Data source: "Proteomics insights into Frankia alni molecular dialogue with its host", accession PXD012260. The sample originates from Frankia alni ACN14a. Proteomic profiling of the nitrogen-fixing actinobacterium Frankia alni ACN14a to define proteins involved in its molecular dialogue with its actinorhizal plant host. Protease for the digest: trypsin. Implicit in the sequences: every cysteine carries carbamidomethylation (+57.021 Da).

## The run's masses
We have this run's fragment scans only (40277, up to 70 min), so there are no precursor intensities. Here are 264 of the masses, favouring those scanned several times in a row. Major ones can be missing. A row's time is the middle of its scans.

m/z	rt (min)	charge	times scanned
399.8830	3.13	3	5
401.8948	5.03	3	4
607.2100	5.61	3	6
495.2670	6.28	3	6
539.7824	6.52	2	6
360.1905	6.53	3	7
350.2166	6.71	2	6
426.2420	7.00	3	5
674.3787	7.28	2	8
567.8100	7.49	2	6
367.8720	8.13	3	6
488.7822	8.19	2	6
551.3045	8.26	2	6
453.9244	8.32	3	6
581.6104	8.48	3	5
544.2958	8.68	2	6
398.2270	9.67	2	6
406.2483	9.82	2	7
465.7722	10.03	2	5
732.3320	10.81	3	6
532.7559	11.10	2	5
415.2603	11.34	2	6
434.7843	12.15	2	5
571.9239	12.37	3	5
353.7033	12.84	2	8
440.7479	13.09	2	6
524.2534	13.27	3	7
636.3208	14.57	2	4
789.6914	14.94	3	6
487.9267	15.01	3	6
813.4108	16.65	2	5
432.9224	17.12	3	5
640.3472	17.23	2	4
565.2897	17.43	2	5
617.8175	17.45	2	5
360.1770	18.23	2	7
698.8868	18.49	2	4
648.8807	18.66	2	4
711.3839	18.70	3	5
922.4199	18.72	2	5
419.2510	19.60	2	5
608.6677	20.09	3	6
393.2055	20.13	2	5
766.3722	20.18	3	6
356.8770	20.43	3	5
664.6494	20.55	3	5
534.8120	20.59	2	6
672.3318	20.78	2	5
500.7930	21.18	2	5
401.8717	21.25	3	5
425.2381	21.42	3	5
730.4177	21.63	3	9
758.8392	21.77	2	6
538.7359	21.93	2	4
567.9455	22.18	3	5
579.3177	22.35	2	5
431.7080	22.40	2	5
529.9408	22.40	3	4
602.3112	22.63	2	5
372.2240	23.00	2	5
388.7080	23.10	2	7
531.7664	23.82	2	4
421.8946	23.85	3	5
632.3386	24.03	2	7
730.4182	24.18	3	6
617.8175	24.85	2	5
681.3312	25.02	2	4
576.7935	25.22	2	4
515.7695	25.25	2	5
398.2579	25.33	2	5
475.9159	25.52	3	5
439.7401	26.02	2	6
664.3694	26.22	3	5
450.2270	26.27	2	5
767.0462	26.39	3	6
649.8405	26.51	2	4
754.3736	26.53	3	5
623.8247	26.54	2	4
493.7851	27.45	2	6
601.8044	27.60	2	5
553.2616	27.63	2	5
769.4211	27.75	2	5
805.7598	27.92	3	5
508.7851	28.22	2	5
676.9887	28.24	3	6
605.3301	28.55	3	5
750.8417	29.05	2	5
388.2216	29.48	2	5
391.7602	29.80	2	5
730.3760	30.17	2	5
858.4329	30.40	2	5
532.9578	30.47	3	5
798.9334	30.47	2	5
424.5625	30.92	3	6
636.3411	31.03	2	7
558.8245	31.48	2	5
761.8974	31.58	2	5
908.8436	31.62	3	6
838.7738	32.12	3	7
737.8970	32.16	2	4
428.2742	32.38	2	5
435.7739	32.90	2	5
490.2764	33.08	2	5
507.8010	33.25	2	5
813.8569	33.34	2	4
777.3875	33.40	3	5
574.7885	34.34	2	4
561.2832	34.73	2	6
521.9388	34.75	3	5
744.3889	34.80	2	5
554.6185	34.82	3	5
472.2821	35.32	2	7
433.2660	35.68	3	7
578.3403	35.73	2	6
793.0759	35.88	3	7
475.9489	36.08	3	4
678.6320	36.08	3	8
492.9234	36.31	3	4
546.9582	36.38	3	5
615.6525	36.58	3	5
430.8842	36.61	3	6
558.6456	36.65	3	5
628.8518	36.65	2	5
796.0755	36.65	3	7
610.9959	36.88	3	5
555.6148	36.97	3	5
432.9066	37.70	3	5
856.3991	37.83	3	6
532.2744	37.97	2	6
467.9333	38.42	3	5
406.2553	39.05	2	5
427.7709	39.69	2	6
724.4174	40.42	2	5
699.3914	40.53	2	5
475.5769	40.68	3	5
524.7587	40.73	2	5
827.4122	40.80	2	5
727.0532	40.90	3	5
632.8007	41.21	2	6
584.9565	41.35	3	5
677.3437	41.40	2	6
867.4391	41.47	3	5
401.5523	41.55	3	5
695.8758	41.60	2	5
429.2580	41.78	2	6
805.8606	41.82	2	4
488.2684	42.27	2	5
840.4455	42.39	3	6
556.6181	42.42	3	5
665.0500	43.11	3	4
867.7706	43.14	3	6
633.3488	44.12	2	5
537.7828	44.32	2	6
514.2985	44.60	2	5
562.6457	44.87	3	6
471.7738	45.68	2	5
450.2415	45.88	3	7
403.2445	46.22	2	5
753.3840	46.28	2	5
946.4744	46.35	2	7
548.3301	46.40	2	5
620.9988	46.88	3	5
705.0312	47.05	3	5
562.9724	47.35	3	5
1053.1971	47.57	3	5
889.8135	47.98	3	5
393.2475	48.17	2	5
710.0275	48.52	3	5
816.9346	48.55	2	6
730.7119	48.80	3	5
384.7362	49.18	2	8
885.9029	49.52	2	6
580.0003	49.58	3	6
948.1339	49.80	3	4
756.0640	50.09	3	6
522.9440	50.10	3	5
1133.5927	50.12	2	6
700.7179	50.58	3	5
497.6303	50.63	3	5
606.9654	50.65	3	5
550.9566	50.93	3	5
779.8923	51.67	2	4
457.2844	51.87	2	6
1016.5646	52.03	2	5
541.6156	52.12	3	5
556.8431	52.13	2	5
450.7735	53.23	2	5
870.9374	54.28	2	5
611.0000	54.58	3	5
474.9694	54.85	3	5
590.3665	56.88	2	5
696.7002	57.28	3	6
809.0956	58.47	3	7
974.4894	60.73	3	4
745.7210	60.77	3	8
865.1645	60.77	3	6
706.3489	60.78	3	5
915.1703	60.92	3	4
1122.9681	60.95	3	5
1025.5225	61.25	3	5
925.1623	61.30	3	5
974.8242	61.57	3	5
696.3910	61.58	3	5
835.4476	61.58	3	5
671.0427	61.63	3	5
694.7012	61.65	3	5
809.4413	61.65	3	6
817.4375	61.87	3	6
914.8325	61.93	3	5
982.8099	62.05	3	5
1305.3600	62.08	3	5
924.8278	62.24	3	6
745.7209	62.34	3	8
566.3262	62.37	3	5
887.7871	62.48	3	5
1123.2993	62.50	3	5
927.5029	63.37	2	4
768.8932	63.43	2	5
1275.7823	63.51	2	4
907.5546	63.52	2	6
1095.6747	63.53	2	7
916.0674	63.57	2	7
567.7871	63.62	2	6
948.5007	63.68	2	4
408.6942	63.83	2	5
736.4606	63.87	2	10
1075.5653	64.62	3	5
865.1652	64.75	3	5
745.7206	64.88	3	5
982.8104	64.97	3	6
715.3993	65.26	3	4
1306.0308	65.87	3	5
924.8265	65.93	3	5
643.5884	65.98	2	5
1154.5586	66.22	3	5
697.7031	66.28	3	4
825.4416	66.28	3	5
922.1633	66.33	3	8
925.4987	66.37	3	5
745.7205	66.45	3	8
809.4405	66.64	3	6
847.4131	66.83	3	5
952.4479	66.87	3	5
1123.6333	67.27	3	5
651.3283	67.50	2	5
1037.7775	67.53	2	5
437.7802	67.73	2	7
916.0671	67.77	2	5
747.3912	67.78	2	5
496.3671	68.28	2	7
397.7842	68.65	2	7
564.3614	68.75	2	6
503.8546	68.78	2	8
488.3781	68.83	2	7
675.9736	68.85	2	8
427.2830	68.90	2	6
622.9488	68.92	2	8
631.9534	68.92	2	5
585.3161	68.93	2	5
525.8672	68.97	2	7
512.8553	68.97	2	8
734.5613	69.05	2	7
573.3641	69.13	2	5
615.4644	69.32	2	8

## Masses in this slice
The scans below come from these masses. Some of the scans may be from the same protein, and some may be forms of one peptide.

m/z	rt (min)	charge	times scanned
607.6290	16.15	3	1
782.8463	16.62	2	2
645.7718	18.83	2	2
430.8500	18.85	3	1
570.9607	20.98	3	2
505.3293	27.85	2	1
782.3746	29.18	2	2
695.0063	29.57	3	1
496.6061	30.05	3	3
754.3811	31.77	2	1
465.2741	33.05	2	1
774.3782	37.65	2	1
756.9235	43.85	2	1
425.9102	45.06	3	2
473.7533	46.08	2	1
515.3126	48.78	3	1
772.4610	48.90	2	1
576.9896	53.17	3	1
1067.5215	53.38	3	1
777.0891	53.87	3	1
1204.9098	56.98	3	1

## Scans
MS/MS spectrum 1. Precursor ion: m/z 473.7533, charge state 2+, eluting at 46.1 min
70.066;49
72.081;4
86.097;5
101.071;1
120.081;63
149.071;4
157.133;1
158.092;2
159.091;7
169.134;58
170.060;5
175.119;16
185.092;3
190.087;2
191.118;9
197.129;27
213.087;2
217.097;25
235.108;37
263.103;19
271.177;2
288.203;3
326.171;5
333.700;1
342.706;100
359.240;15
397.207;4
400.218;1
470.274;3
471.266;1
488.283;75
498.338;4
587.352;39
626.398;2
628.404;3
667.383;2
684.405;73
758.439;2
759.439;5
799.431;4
What it could be: {"FDPVEALR": "99%"}
Source protein: Acyl-CoA synthetase, long-chain fatty acid:CoA ligase (FRAAL1640, Q0RQ81)
Peak labels: imm. P (70.066), imm. V (72.081), imm. L/I (86.097), imm. F (120.081), y1-NH3 (158.092), internal-PV-CO (169.134), y1 (175.119), internal-DP-CO (185.092), internal-PV (197.129), internal-DP (213.087), a2 (235.108), b2 (263.103), y2-NH3 (271.177), y2 (288.203), internal-PVE (326.171), y6-H2O^2 (333.700), y6^2 (342.706), y3 (359.240), internal-PVEA (397.207), y7^2 (400.218), y4-H2O (470.274), y4 (488.283), y5 (587.352), y6-NH3 (667.383), y6 (684.405), y7 (799.431)

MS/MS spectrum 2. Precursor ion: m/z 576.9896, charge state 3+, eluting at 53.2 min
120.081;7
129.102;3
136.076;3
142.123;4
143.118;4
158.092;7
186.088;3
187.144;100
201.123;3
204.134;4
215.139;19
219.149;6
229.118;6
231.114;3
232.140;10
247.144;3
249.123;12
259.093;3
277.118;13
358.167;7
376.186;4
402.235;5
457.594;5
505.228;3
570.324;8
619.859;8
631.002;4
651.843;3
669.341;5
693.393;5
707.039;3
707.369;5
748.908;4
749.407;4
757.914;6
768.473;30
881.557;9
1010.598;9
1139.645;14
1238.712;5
What it could be: {"TIEFVEELPRLPTGK": "99%"}
Source protein: Acyl-CoA synthetase, long-chain fatty acid:CoA ligase (FRAAL1640, Q0RQ81)
Peak labels: imm. F (120.081), y1-H2O (129.102), a2 (187.144), internal-VE-CO (201.123), y2 (204.134), b2 (215.139), internal-FV-CO (219.149), internal-VE (229.118), internal-FV (247.144), internal-EF-CO (249.123), internal-EE (259.093), internal-EF (277.118), internal-EFV (376.186), y4 (402.235), internal-EFVE (505.228), y10^2 (570.324), y11^2 (619.859), y12^2 (693.393), y13-H2O^2 (748.908), y13-NH3^2 (749.407), y13^2 (757.914), y7 (768.473), y8 (881.557), y9 (1010.598), y10 (1139.645), y11 (1238.712)

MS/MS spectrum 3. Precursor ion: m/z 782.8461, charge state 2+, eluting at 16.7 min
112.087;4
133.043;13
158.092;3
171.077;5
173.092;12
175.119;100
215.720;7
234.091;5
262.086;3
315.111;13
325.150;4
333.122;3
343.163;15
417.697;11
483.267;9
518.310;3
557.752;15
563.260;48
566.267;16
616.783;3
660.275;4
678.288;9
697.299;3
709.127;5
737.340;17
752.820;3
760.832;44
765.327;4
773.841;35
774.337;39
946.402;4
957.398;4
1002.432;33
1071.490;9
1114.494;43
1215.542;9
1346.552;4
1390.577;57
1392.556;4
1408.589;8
What it could be: {"ATCTPAERDCLDR": "99%"}
Source protein: Glutathionylspermidine synthase pre-ATP-grasp-like domain-containing protein (FRAAL4656, Q0RGT8)
Peak labels: imm. R-NH3 (112.087), imm. C(cam) (133.043), y1-NH3 (158.092), b2 (173.092), y1 (175.119), internal-TC-CO (234.091), internal-TC (262.086), b3-H2O (315.111), b3 (333.122), y6^2 (417.697), y9-NH3^2 (557.752), y4 (563.260), y9^2 (566.267), y10^2 (616.783), y5-H2O (660.275), y5 (678.288), prec-H2O^2 (773.841), prec-NH3^2 (774.337), y7-NH3 (946.402), b9 (1002.432), y9-NH3 (1114.494), y10-NH3 (1215.542), b12 (1390.577)

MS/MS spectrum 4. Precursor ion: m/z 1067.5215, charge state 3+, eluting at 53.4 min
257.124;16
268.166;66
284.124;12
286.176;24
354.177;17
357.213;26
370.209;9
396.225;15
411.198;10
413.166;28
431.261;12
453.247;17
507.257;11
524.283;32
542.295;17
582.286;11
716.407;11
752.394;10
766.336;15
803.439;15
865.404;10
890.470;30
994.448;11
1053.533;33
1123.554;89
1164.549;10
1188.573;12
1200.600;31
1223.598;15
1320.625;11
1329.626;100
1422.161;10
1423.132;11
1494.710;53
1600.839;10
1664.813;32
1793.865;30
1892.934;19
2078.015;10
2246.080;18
What it could be: {"ATLAGQPDAEPAGQVEGIYMFYSSGTTGRPK picked at isotope +1": "99%"}
Source protein: Acyl-CoA synthetase, long-chain fatty acid:CoA ligase (FRAAL1640, Q0RQ81)
Peak labels: internal-AGQ (257.124), b3-H2O (268.166), internal-PDA (284.124), b3 (286.176), internal-AGQP (354.177), b4 (357.213), internal-LAGQ (370.209), b5-H2O (396.225), internal-PDAE (413.166), internal-PAGQV (453.247), b6-H2O (524.283), b6 (542.295), internal-PAGQVE (582.286), y7 (716.407), y8 (803.439), y9 (890.470), y10 (1053.533), y21^2 (1123.554), y11 (1200.600), y23^2 (1223.598), y25-H2O^2 (1320.625), y25^2 (1329.626), y27^2 (1422.161), y13 (1494.710), y15 (1664.813), y16 (1793.865), y17 (1892.934), y19 (2078.015), y21 (2246.080)

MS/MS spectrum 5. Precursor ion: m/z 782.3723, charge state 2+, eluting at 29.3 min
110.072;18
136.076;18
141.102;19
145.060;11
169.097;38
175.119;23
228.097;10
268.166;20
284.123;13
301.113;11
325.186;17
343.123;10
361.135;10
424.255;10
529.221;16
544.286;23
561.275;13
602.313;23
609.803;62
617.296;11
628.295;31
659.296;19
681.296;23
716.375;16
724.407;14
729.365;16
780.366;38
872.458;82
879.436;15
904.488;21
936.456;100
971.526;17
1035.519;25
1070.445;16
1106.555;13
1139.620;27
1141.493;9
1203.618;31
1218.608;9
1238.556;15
What it could be: {"GSTDPAVGVVSM(ox)SGGAR": "99%"}
Source protein: Glutathionylspermidine synthase pre-ATP-grasp-like domain-containing protein (FRAAL4656, Q0RGT8)
Peak labels: internal-PA-CO (141.102), b2 (145.060), internal-PA (169.097), y1 (175.119), b3-H2O (228.097), internal-PAV (268.166), internal-DPA (284.123), internal-PAVG (325.186), b4-H2O (343.123), b4 (361.135), internal-PAVGV (424.255), b6 (529.221), y13^2 (602.313), y7-CH4SO (617.296), b7 (628.295), y7 (681.296), y8 (780.366), y10-CH4SO (872.458), y9 (879.436), y10 (936.456), y11-CH4SO (971.526), y11 (1035.519), y12 (1106.555), y13-CH4SO (1139.620), y13 (1203.618)

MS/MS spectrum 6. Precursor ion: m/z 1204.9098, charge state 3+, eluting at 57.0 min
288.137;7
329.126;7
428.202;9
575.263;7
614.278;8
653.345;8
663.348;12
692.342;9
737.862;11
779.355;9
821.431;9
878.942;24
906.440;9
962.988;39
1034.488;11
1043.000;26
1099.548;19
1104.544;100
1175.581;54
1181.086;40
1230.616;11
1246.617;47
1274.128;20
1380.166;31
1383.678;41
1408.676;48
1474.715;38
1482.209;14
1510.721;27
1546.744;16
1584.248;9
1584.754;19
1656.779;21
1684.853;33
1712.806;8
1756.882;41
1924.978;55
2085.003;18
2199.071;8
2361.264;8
What it could be: {"AMVGSFGFGPDSVYLCPAPLYHAAPTGWSTATQR": "99%"}
Source protein: Acyl-CoA synthetase, long-chain fatty acid:CoA ligase (FRAAL1640, Q0RQ81)
Peak labels: internal-MVG (288.137), internal-CPA (329.126), b5-H2O (428.202), b6-H2O (575.263), internal-PLYHAA (653.345), y6 (663.348), y13^2 (692.342), b8-H2O (779.355), y16^2 (878.942), y8 (906.440), y18^2 (962.988), y19-NH3^2 (1034.488), y19^2 (1043.000), y20^2 (1099.548), y10 (1104.544), y11 (1175.581), y21^2 (1181.086), y22^2 (1230.616), y12 (1246.617), y23^2 (1274.128), y25^2 (1380.166), y13 (1383.678), y26^2 (1408.676), y27^2 (1482.209), y28^2 (1510.721), y14 (1546.744), y29^2 (1584.248), y29^2 M+1 (1584.754), y16 (1756.882), y18 (1924.978), y19 (2085.003)

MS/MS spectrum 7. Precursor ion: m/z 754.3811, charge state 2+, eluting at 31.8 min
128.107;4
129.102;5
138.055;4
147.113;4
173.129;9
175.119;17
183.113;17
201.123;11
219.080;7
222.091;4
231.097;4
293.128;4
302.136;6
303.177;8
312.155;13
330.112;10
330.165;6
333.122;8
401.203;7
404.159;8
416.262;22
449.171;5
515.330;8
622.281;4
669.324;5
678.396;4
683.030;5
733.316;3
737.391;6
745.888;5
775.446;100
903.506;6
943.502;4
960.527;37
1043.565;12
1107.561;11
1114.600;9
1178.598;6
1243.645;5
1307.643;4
What it could be: {"VTEAM(ox)GQPYVLQR": "99%"}
Source protein: Glutathionylspermidine synthase pre-ATP-grasp-like domain-containing protein (FRAAL4656, Q0RGT8)
Peak labels: a2 (173.129), y1 (175.119), b2-H2O (183.113), b2 (201.123), internal-AM(ox) (219.080), internal-TE (231.097), internal-TEA (302.136), y2 (303.177), b3-H2O (312.155), b3 (330.165), internal-M(ox)GQ (333.122), b4 (401.203), internal-AM(ox)GQ (404.159), y3 (416.262), internal-TEAM(ox) (449.171), y4 (515.330), b7-CH4SO (669.324), y5 (678.396), b7 (733.316), y6 (775.446), y7 (903.506), y8-NH3 (943.502), y8 (960.527), y9-CH4SO (1043.565), y9 (1107.561), y10-CH4SO (1114.600), y10 (1178.598), y11-CH4SO (1243.645), y11 (1307.643)

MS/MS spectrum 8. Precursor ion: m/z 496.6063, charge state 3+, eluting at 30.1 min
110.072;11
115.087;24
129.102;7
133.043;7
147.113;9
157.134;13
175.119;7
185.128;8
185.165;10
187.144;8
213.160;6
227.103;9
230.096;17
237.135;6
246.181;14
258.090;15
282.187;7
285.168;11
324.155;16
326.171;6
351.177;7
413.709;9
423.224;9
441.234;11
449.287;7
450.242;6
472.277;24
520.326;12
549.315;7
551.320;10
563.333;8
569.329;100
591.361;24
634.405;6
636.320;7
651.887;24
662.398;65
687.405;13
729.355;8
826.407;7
What it could be: {"LVVHAAAPCPPEVK": "99%"}
Source protein: Acyl-CoA synthetase, long-chain fatty acid:CoA ligase (FRAAL1640, Q0RQ81)
Peak labels: imm. H (110.072), y1-H2O (129.102), imm. C(cam) (133.043), y1 (147.113), a2 (185.165), b2 (213.160), internal-PE (227.103), internal-PC-CO (230.096), internal-VH (237.135), y2 (246.181), internal-PC (258.090), y5^2 (285.168), internal-PPE (324.155), internal-PEV (326.171), internal-HAAA (351.177), y7^2 (413.709), internal-PPEV (423.224), b4 (449.287), y4 (472.277), b5 (520.326), y5-H2O (551.320), y5 (569.329), b6 (591.361), a7 (634.405), b7 (662.398), y6 (729.355), y7 (826.407)

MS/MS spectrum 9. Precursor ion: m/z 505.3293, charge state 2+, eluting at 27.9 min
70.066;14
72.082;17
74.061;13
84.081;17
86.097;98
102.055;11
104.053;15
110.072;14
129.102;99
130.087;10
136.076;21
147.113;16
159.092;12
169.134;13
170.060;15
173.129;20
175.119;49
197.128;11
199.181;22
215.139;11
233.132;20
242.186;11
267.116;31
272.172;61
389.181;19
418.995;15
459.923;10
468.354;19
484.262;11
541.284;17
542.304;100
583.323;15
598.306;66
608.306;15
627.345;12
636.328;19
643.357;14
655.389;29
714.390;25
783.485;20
What it could be: {"LLKLPAAQR": "99%"}
Source protein: Acyl-CoA synthetase, long-chain fatty acid:CoA ligase (FRAAL1640, Q0RQ81)
Peak labels: imm. P (70.066), imm. K-NH3 (84.081), imm. L/I (86.097), y1 (175.119), a2 (199.181), b4 (468.354), y5 (542.304), y6 (655.389), y7 (783.485)

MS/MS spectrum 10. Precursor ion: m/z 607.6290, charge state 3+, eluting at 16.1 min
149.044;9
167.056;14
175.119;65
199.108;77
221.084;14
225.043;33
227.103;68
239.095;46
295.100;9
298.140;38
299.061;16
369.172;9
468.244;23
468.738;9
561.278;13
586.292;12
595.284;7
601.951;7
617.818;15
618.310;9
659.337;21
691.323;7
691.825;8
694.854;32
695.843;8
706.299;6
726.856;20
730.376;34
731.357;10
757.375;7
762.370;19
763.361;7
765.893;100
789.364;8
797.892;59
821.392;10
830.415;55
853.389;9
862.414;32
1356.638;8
What it could be: {"PEAAAM(ox)LGEPSRHPADR": "99%"}
Source protein: Acyl-CoA synthetase, long-chain fatty acid:CoA ligase (FRAAL1640, Q0RQ81)
Peak labels: y1 (175.119), a2 (199.108), b2 (227.103), b3 (298.140), y8^2 (468.244), y10^2 (561.278), prec-CH4SO^3 (586.292), prec-NH3^3 (601.951), y11^2 (617.818), y13-CH4SO^2 (694.854), y13^2 (726.856), y14-CH4SO^2 (730.376), y14^2 (762.370), y15-CH4SO^2 (765.893), y15^2 (797.892), y16-CH4SO^2 (830.415), y16^2 (862.414)

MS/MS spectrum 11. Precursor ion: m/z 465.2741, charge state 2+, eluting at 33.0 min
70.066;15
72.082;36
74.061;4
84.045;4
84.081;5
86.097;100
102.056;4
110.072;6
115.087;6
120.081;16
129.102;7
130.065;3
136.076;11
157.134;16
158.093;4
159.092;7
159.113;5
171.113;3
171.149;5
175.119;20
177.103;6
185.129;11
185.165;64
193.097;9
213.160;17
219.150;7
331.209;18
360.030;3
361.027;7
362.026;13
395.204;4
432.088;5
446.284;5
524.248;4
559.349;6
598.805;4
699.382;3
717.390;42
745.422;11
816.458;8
What it could be: {"LVGTLDGVR": "65%", "something unlisted": "35%"}
Source protein: adenylyl-sulfate kinase (cysC, Q0RNY1), if the peptide is right
Peak labels: imm. V (72.082), imm. T (74.061), imm. L/I (86.097), y1-NH3 (158.093), y1 (175.119), a2 (185.165), b2 (213.160), y3 (331.209), y7-H2O (699.382), y7 (717.390), y8 (816.458)

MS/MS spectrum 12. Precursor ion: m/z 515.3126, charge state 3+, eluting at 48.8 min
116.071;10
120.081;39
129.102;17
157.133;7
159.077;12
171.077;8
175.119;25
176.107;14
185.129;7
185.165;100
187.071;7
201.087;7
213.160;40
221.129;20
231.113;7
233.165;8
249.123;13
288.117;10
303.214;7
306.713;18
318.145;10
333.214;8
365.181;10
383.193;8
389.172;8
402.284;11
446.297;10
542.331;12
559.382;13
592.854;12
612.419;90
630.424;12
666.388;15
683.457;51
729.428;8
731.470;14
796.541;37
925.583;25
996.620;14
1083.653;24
What it could be: {"VLFTSAELAPIVKR": "99%"}
Source protein: Acyl-CoA synthetase, long-chain fatty acid:CoA ligase (FRAAL1640, Q0RQ81)
Peak labels: imm. F (120.081), internal-LA-CO (157.133), internal-SA (159.077), y1 (175.119), internal-LA (185.129), a2 (185.165), internal-AE (201.087), b2 (213.160), internal-FT-CO (221.129), internal-FT-H2O (231.113), internal-FT (249.123), internal-SAE (288.117), y2 (303.214), y5^2 (306.713), y3 (402.284), y10^2 (542.331), y11^2 (592.854), y5 (612.419), y12^2 (666.388), y6 (683.457), y7 (796.541), y8 (925.583), y9 (996.620), y10 (1083.653)
Probably mixed in: EGLTAIISVK/2 at m/z 515.81, with b2 (187.071), y3 (333.214), y4 (446.297), y5 (559.382), y7 (731.470)

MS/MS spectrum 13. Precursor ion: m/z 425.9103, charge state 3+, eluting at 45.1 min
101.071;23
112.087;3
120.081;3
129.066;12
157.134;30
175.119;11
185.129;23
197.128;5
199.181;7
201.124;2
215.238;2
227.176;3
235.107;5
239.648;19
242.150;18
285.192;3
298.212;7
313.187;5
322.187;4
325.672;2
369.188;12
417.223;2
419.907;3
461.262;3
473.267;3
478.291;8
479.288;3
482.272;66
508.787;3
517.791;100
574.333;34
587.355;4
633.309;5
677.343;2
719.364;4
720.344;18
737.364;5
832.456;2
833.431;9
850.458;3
What it could be: {"GALALLSGDRFR": "99%"}
Source protein: Glutathionylspermidine synthase pre-ATP-grasp-like domain-containing protein (FRAAL4656, Q0RGT8)
Peak labels: a2 (101.071), imm. R-NH3 (112.087), imm. F (120.081), b2 (129.066), internal-AL-CO (157.134), y1 (175.119), internal-AL (185.129), internal-LL-CO (199.181), internal-LS (201.124), internal-LL (227.176), y3^2 (239.648), b3 (242.150), a4 (285.192), internal-LAL (298.212), b4 (313.187), y2 (322.187), y5^2 (325.672), y6^2 (369.188), prec-H2O^3 (419.907), y3-NH3 (461.262), y8-H2O^2 (473.267), y3 (478.291), y8^2 (482.272), y9-H2O^2 (508.787), y9^2 (517.791), y10^2 (574.333), y5-NH3 (633.309), y6-H2O (719.364), y6-NH3 (720.344), y6 (737.364), y7-NH3 (833.431), y7 (850.458)

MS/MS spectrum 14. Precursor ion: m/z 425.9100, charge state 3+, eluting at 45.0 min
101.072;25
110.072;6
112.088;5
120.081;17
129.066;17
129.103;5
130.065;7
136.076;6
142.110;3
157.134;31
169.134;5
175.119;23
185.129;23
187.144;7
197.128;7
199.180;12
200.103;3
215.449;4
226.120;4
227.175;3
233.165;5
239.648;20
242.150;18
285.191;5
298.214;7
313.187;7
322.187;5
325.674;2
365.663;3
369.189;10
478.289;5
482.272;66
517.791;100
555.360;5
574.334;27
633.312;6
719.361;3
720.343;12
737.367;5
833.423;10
The same precursor as scan 13 and at about the same time. The peaks in common include that scan's y3, y3^2, y5^2, y6, y6^2, y8^2, y9^2 and y10^2.
What it could be: {"GALALLSGDRFR": "99%"}
Source protein: Glutathionylspermidine synthase pre-ATP-grasp-like domain-containing protein (FRAAL4656, Q0RGT8)
Peak labels: a2 (101.072), imm. R-NH3 (112.088), imm. F (120.081), b2 (129.066), internal-AL-CO (157.134), y1 (175.119), internal-AL (185.129), internal-LL-CO (199.180), internal-LL (227.175), y3^2 (239.648), b3 (242.150), a4 (285.191), internal-LAL (298.214), b4 (313.187), y2 (322.187), y5^2 (325.674), y6^2 (369.189), y3 (478.289), y8^2 (482.272), y9^2 (517.791), y10^2 (574.334), y5-NH3 (633.312), y6-H2O (719.361), y6-NH3 (720.343), y6 (737.367), y7-NH3 (833.423)

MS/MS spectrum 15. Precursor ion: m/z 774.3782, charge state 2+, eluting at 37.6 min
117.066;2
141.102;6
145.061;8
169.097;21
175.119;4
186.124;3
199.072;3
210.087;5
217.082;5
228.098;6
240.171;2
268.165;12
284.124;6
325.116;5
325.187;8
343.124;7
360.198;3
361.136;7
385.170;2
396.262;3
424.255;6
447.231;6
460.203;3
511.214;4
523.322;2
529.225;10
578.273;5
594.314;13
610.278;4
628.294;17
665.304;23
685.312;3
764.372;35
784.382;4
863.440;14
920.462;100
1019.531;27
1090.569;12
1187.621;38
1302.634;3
Relative to scan 5, the neutral mass is about 15.99 Da lighter. The peaks in common include scan 5's b2, b4, b6, b7 and y1. Shifted by that mass: scan 5's y7 to 665.304, y8 to 764.372, y9 to 863.440, y10 to 920.462, y11 to 1019.531.
What it could be: {"GSTDPAVGVVSMSGGAR": "99%"}
Source protein: Glutathionylspermidine synthase pre-ATP-grasp-like domain-containing protein (FRAAL4656, Q0RGT8)
Peak labels: a2 (117.066), internal-PA-CO (141.102), b2 (145.061), internal-PA (169.097), y1 (175.119), internal-TD-H2O (199.072), internal-TD (217.082), b3-H2O (228.098), internal-PAV (268.165), internal-DPA (284.124), internal-PAVG (325.187), b4-H2O (343.124), y4 (360.198), b4 (361.136), internal-TDPA (385.170), internal-PAVGV (424.255), y5 (447.231), b6-H2O (511.214), internal-PAVGVV (523.322), b6 (529.225), y6 (578.273), y13^2 (594.314), b7-H2O (610.278), b7 (628.294), y7 (665.304), b8 (685.312), y8 (764.372), b9 (784.382), y9 (863.440), y10 (920.462), y11 (1019.531), y12 (1090.569), y13 (1187.621)

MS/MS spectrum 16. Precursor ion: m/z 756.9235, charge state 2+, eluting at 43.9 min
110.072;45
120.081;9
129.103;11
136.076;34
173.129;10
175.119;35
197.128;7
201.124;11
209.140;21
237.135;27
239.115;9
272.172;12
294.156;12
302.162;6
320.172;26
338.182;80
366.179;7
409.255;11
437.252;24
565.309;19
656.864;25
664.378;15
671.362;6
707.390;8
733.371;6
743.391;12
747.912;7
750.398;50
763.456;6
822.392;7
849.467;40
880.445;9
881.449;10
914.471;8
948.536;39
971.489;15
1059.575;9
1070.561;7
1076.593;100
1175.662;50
What it could be: {"VTHVQVVPTMFVR": "99%"}
Source protein: Acyl-CoA synthetase, long-chain fatty acid:CoA ligase (FRAAL1640, Q0RQ81)
Peak labels: imm. H (110.072), imm. F (120.081), a2 (173.129), y1 (175.119), internal-VP (197.128), b2 (201.124), internal-HV-CO (209.140), internal-HV (237.135), internal-TH (239.115), b3-H2O (320.172), b3 (338.182), a4 (409.255), b4 (437.252), b5 (565.309), y11^2 (656.864), b6 (664.378), y12^2 (707.390), y6-NH3 (733.371), prec-H2O^2 (747.912), y6 (750.398), y7 (849.467), y8 (948.536), y9-NH3 (1059.575), y9 (1076.593), y10 (1175.662)

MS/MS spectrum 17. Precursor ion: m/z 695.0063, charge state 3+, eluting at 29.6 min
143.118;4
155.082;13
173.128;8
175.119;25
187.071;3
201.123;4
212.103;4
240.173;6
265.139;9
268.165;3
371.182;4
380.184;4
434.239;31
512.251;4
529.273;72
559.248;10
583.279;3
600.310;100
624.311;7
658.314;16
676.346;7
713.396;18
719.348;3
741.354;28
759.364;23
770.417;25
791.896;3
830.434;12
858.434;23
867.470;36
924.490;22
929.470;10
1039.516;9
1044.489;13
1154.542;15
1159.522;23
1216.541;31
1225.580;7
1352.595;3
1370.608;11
What it could be: {"TRDGEVTVADDGPGIAPQER": "99%"}
Source protein: histidine kinase (FRAAL1851, Q0RPM9)
Peak labels: internal-GP (155.082), internal-VT-CO (173.128), y1 (175.119), internal-GE (187.071), internal-VT (201.123), internal-GPG (212.103), y4^2 (265.139), internal-PGI (268.165), b7-H2O^2 (371.182), b7^2 (380.184), y8^2 (434.239), y4-NH3 (512.251), y4 (529.273), b5 (559.248), y5-NH3 (583.279), y5 (600.310), b6 (658.314), y6 (713.396), b7-H2O (741.354), b7 (759.364), y7 (770.417), a8 (830.434), b8 (858.434), y8 (867.470), y9 (924.490), b9 (929.470), y10 (1039.516), b10 (1044.489), y11 (1154.542), b11 (1159.522), b12 (1216.541), y12 (1225.580), b14-H2O (1352.595), b14 (1370.608)

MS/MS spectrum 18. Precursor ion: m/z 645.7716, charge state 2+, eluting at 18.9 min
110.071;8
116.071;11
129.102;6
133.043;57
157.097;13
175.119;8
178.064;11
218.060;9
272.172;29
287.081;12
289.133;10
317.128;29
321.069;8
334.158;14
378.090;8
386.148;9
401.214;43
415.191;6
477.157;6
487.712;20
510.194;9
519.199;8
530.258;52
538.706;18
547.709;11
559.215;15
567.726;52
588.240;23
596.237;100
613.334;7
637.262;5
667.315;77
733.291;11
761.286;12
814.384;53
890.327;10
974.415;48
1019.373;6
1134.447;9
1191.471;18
What it could be: {"VGCCFHEERP": "99%"}
Source protein: Glutathionylspermidine synthase pre-ATP-grasp-like domain-containing protein (FRAAL4656, Q0RGT8)
Peak labels: imm. H (110.071), y1 (116.071), a2 (129.102), imm. C(cam) (133.043), b2 (157.097), internal-GC (218.060), y2 (272.172), a3 (289.133), b3 (317.128), internal-CC (321.069), y5^2 (334.158), internal-GCC (378.090), y3 (401.214), internal-EER (415.191), b4 (477.157), y7^2 (487.712), b8^2 (510.194), y4 (530.258), y8-NH3^2 (559.215), y8^2 (567.726), b9^2 (588.240), y9^2 (596.237), prec-NH3^2 (637.262), y5 (667.315), a6 (733.291), b6 (761.286), y6 (814.384), b7 (890.327), y7 (974.415), b8 (1019.373), y8 (1134.447), y9 (1191.471)

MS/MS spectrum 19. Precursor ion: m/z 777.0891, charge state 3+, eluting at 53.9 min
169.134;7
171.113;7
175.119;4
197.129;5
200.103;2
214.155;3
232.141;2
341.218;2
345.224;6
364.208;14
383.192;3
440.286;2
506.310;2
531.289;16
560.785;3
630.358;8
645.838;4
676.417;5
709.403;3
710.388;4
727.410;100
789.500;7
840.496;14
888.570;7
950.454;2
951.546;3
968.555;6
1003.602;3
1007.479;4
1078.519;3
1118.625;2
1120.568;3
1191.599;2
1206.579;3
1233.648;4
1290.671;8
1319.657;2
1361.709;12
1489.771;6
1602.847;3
What it could be: {"AVIGVVHIVDDDGAQLPVGEIGR": "99%"}
Source protein: Acyl-CoA synthetase, long-chain fatty acid:CoA ligase (FRAAL1640, Q0RQ81)
Peak labels: internal-PV-CO (169.134), b2 (171.113), y1 (175.119), internal-PV (197.129), internal-AQ (200.103), y2 (232.141), b4 (341.218), y3 (345.224), y7^2 (364.208), internal-PVGE (383.192), b5 (440.286), y5 (531.289), y6 (630.358), b13^2 (645.838), b7 (676.417), y7-H2O (709.403), y7-NH3 (710.388), y7 (727.410), b8 (789.500), y8 (840.496), b9 (888.570), y9 (968.555), b10 (1003.602), b11 (1118.625), b12 (1233.648), b13 (1290.671), b14 (1361.709), b15 (1489.771), b16 (1602.847)

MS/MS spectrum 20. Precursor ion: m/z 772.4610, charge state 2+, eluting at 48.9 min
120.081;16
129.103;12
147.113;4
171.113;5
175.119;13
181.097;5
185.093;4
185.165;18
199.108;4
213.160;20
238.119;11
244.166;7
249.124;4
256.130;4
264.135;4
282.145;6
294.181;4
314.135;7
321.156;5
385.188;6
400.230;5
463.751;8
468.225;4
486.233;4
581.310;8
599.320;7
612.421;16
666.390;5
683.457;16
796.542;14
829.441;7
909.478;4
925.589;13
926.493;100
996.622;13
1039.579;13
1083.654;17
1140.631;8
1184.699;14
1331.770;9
The same neutral mass as scan 12, in a different charge state and at about the same time. Recurring here: scan 12's y1, y5, y6, y7, y8, y9, y10 and y12^2.
What it could be: {"VLFTSAELAPIVKR": "99%"}
Source protein: Acyl-CoA synthetase, long-chain fatty acid:CoA ligase (FRAAL1640, Q0RQ81)
Peak labels: imm. F (120.081), y1 (175.119), a2 (185.165), b2 (213.160), internal-FT (249.124), y5 (612.421), y12^2 (666.390), y6 (683.457), y7 (796.542), y8 (925.589), y9 (996.622), y10 (1083.654), y11 (1184.699), y12 (1331.770)
Probably mixed in: FGPTTLPPVTEVER/2 at m/z 771.91, with y7 (829.441), y8 (926.493), y9 (1039.579), y10 (1140.631)

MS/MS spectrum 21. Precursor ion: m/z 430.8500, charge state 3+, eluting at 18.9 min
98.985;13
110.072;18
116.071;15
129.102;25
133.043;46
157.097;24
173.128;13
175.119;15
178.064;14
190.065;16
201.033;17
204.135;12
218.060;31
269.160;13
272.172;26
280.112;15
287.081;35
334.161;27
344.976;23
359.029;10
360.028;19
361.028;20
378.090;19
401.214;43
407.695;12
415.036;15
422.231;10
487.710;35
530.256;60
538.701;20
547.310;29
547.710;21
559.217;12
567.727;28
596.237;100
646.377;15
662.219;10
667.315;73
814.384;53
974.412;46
Same neutral mass as scan 18, in a different charge state and at about the same time. The peaks in common include scan 18's y4, y5, y5^2, y6, y7, y7^2, y8^2 and y9^2.
What it could be: {"VGCCFHEERP": "99%"}
Source protein: Glutathionylspermidine synthase pre-ATP-grasp-like domain-containing protein (FRAAL4656, Q0RGT8)
Peak labels: imm. H (110.072), y1 (116.071), a2 (129.102), imm. C(cam) (133.043), b2 (157.097), internal-GC-CO (190.065), internal-GC (218.060), y2 (272.172), y5^2 (334.161), internal-GCC (378.090), y3 (401.214), y6^2 (407.695), y7^2 (487.710), y4 (530.256), y8-NH3^2 (559.217), y8^2 (567.727), y9^2 (596.237), y5 (667.315), y6 (814.384), y7 (974.412)

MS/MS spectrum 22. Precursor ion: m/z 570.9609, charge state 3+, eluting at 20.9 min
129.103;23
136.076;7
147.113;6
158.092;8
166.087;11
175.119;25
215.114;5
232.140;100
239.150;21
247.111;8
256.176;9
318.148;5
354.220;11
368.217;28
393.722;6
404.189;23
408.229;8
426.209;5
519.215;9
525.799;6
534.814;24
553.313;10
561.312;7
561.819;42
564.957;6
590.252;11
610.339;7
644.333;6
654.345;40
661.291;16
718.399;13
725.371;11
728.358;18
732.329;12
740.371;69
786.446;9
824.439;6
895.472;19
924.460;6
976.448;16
What it could be: {"VRPRPEPFAAADGDGR": "99%"}
Source protein: Glutathionylspermidine synthase pre-ATP-grasp-like domain-containing protein (FRAAL4656, Q0RGT8)
Peak labels: y1-NH3 (158.092), y1 (175.119), y2-NH3 (215.114), y2 (232.140), b2-NH3 (239.150), b2 (256.176), b6^2 (368.217), y4 (404.189), b7-NH3^2 (408.229), y5 (519.215), b9^2 (525.799), b10^2 (561.312), prec-H2O^3 (564.957), y6 (590.252), b12^2 (654.345), y7 (661.291), b6-NH3 (718.399), y14^2 (728.358), y8 (732.329), b14^2 (740.371), y10 (976.448)

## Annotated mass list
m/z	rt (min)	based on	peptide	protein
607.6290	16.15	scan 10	PEAAAM(ox)LGEPSRHPADR	Acyl-CoA synthetase, long-chain fatty acid:CoA ligase (Q0RQ81)
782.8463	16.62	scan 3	ATCTPAERDCLDR	Glutathionylspermidine synthase pre-ATP-grasp-like domain-containing protein (Q0RGT8)
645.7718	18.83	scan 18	VGCCFHEERP	Glutathionylspermidine synthase pre-ATP-grasp-like domain-containing protein (Q0RGT8)
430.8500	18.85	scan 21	VGCCFHEERP	Glutathionylspermidine synthase pre-ATP-grasp-like domain-containing protein (Q0RGT8)
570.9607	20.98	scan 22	VRPRPEPFAAADGDGR	Glutathionylspermidine synthase pre-ATP-grasp-like domain-containing protein (Q0RGT8)
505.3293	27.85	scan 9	LLKLPAAQR	Acyl-CoA synthetase, long-chain fatty acid:CoA ligase (Q0RQ81)
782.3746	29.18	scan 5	GSTDPAVGVVSM(ox)SGGAR	Glutathionylspermidine synthase pre-ATP-grasp-like domain-containing protein (Q0RGT8)
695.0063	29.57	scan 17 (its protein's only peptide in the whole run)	TRDGEVTVADDGPGIAPQER	histidine kinase (Q0RPM9) (rests on one peptide)
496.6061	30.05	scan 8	LVVHAAAPCPPEVK	Acyl-CoA synthetase, long-chain fatty acid:CoA ligase (Q0RQ81)
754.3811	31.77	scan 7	VTEAM(ox)GQPYVLQR	Glutathionylspermidine synthase pre-ATP-grasp-like domain-containing protein (Q0RGT8)
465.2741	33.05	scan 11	LVGTLDGVR (uncertain)	cysC, if the peptide is right
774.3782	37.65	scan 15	GSTDPAVGVVSMSGGAR	Glutathionylspermidine synthase pre-ATP-grasp-like domain-containing protein (Q0RGT8)
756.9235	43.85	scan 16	VTHVQVVPTMFVR	Acyl-CoA synthetase, long-chain fatty acid:CoA ligase (Q0RQ81)
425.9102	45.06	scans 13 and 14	GALALLSGDRFR	Glutathionylspermidine synthase pre-ATP-grasp-like domain-containing protein (Q0RGT8)
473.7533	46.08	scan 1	FDPVEALR	Acyl-CoA synthetase, long-chain fatty acid:CoA ligase (Q0RQ81)
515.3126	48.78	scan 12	VLFTSAELAPIVKR	Acyl-CoA synthetase, long-chain fatty acid:CoA ligase (Q0RQ81)
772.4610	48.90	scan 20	VLFTSAELAPIVKR	Acyl-CoA synthetase, long-chain fatty acid:CoA ligase (Q0RQ81)
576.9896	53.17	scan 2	TIEFVEELPRLPTGK	Acyl-CoA synthetase, long-chain fatty acid:CoA ligase (Q0RQ81)
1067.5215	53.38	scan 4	ATLAGQPDAEPAGQVEGIYMFYSSGTTGRPK picked at isotope +1	Acyl-CoA synthetase, long-chain fatty acid:CoA ligase (Q0RQ81)
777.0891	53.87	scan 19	AVIGVVHIVDDDGAQLPVGEIGR	Acyl-CoA synthetase, long-chain fatty acid:CoA ligase (Q0RQ81)
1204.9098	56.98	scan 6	AMVGSFGFGPDSVYLCPAPLYHAAPTGWSTATQR	Acyl-CoA synthetase, long-chain fatty acid:CoA ligase (Q0RQ81)

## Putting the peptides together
- Scans 1, 2, 4, 6, 8, 9, 10, 12, 16, 19 and 20: 10 peptides of Acyl-CoA synthetase, long-chain fatty acid:CoA ligase (FRAAL1640, Q0RQ81). These scans cover residues 2-18, 104-117, 147-177, 197-230, 241-248, 255-276, 286-299, 340-362 and 489-503 of its 515 residues.
- Scans 3, 5, 7, 13, 14, 15, 18, 21 and 22: 6 peptides of Glutathionylspermidine synthase pre-ATP-grasp-like domain-containing protein (FRAAL4656, Q0RGT8). These scans cover residues 300-324, 385-397, 399-414 and 446-472 of its 472 residues.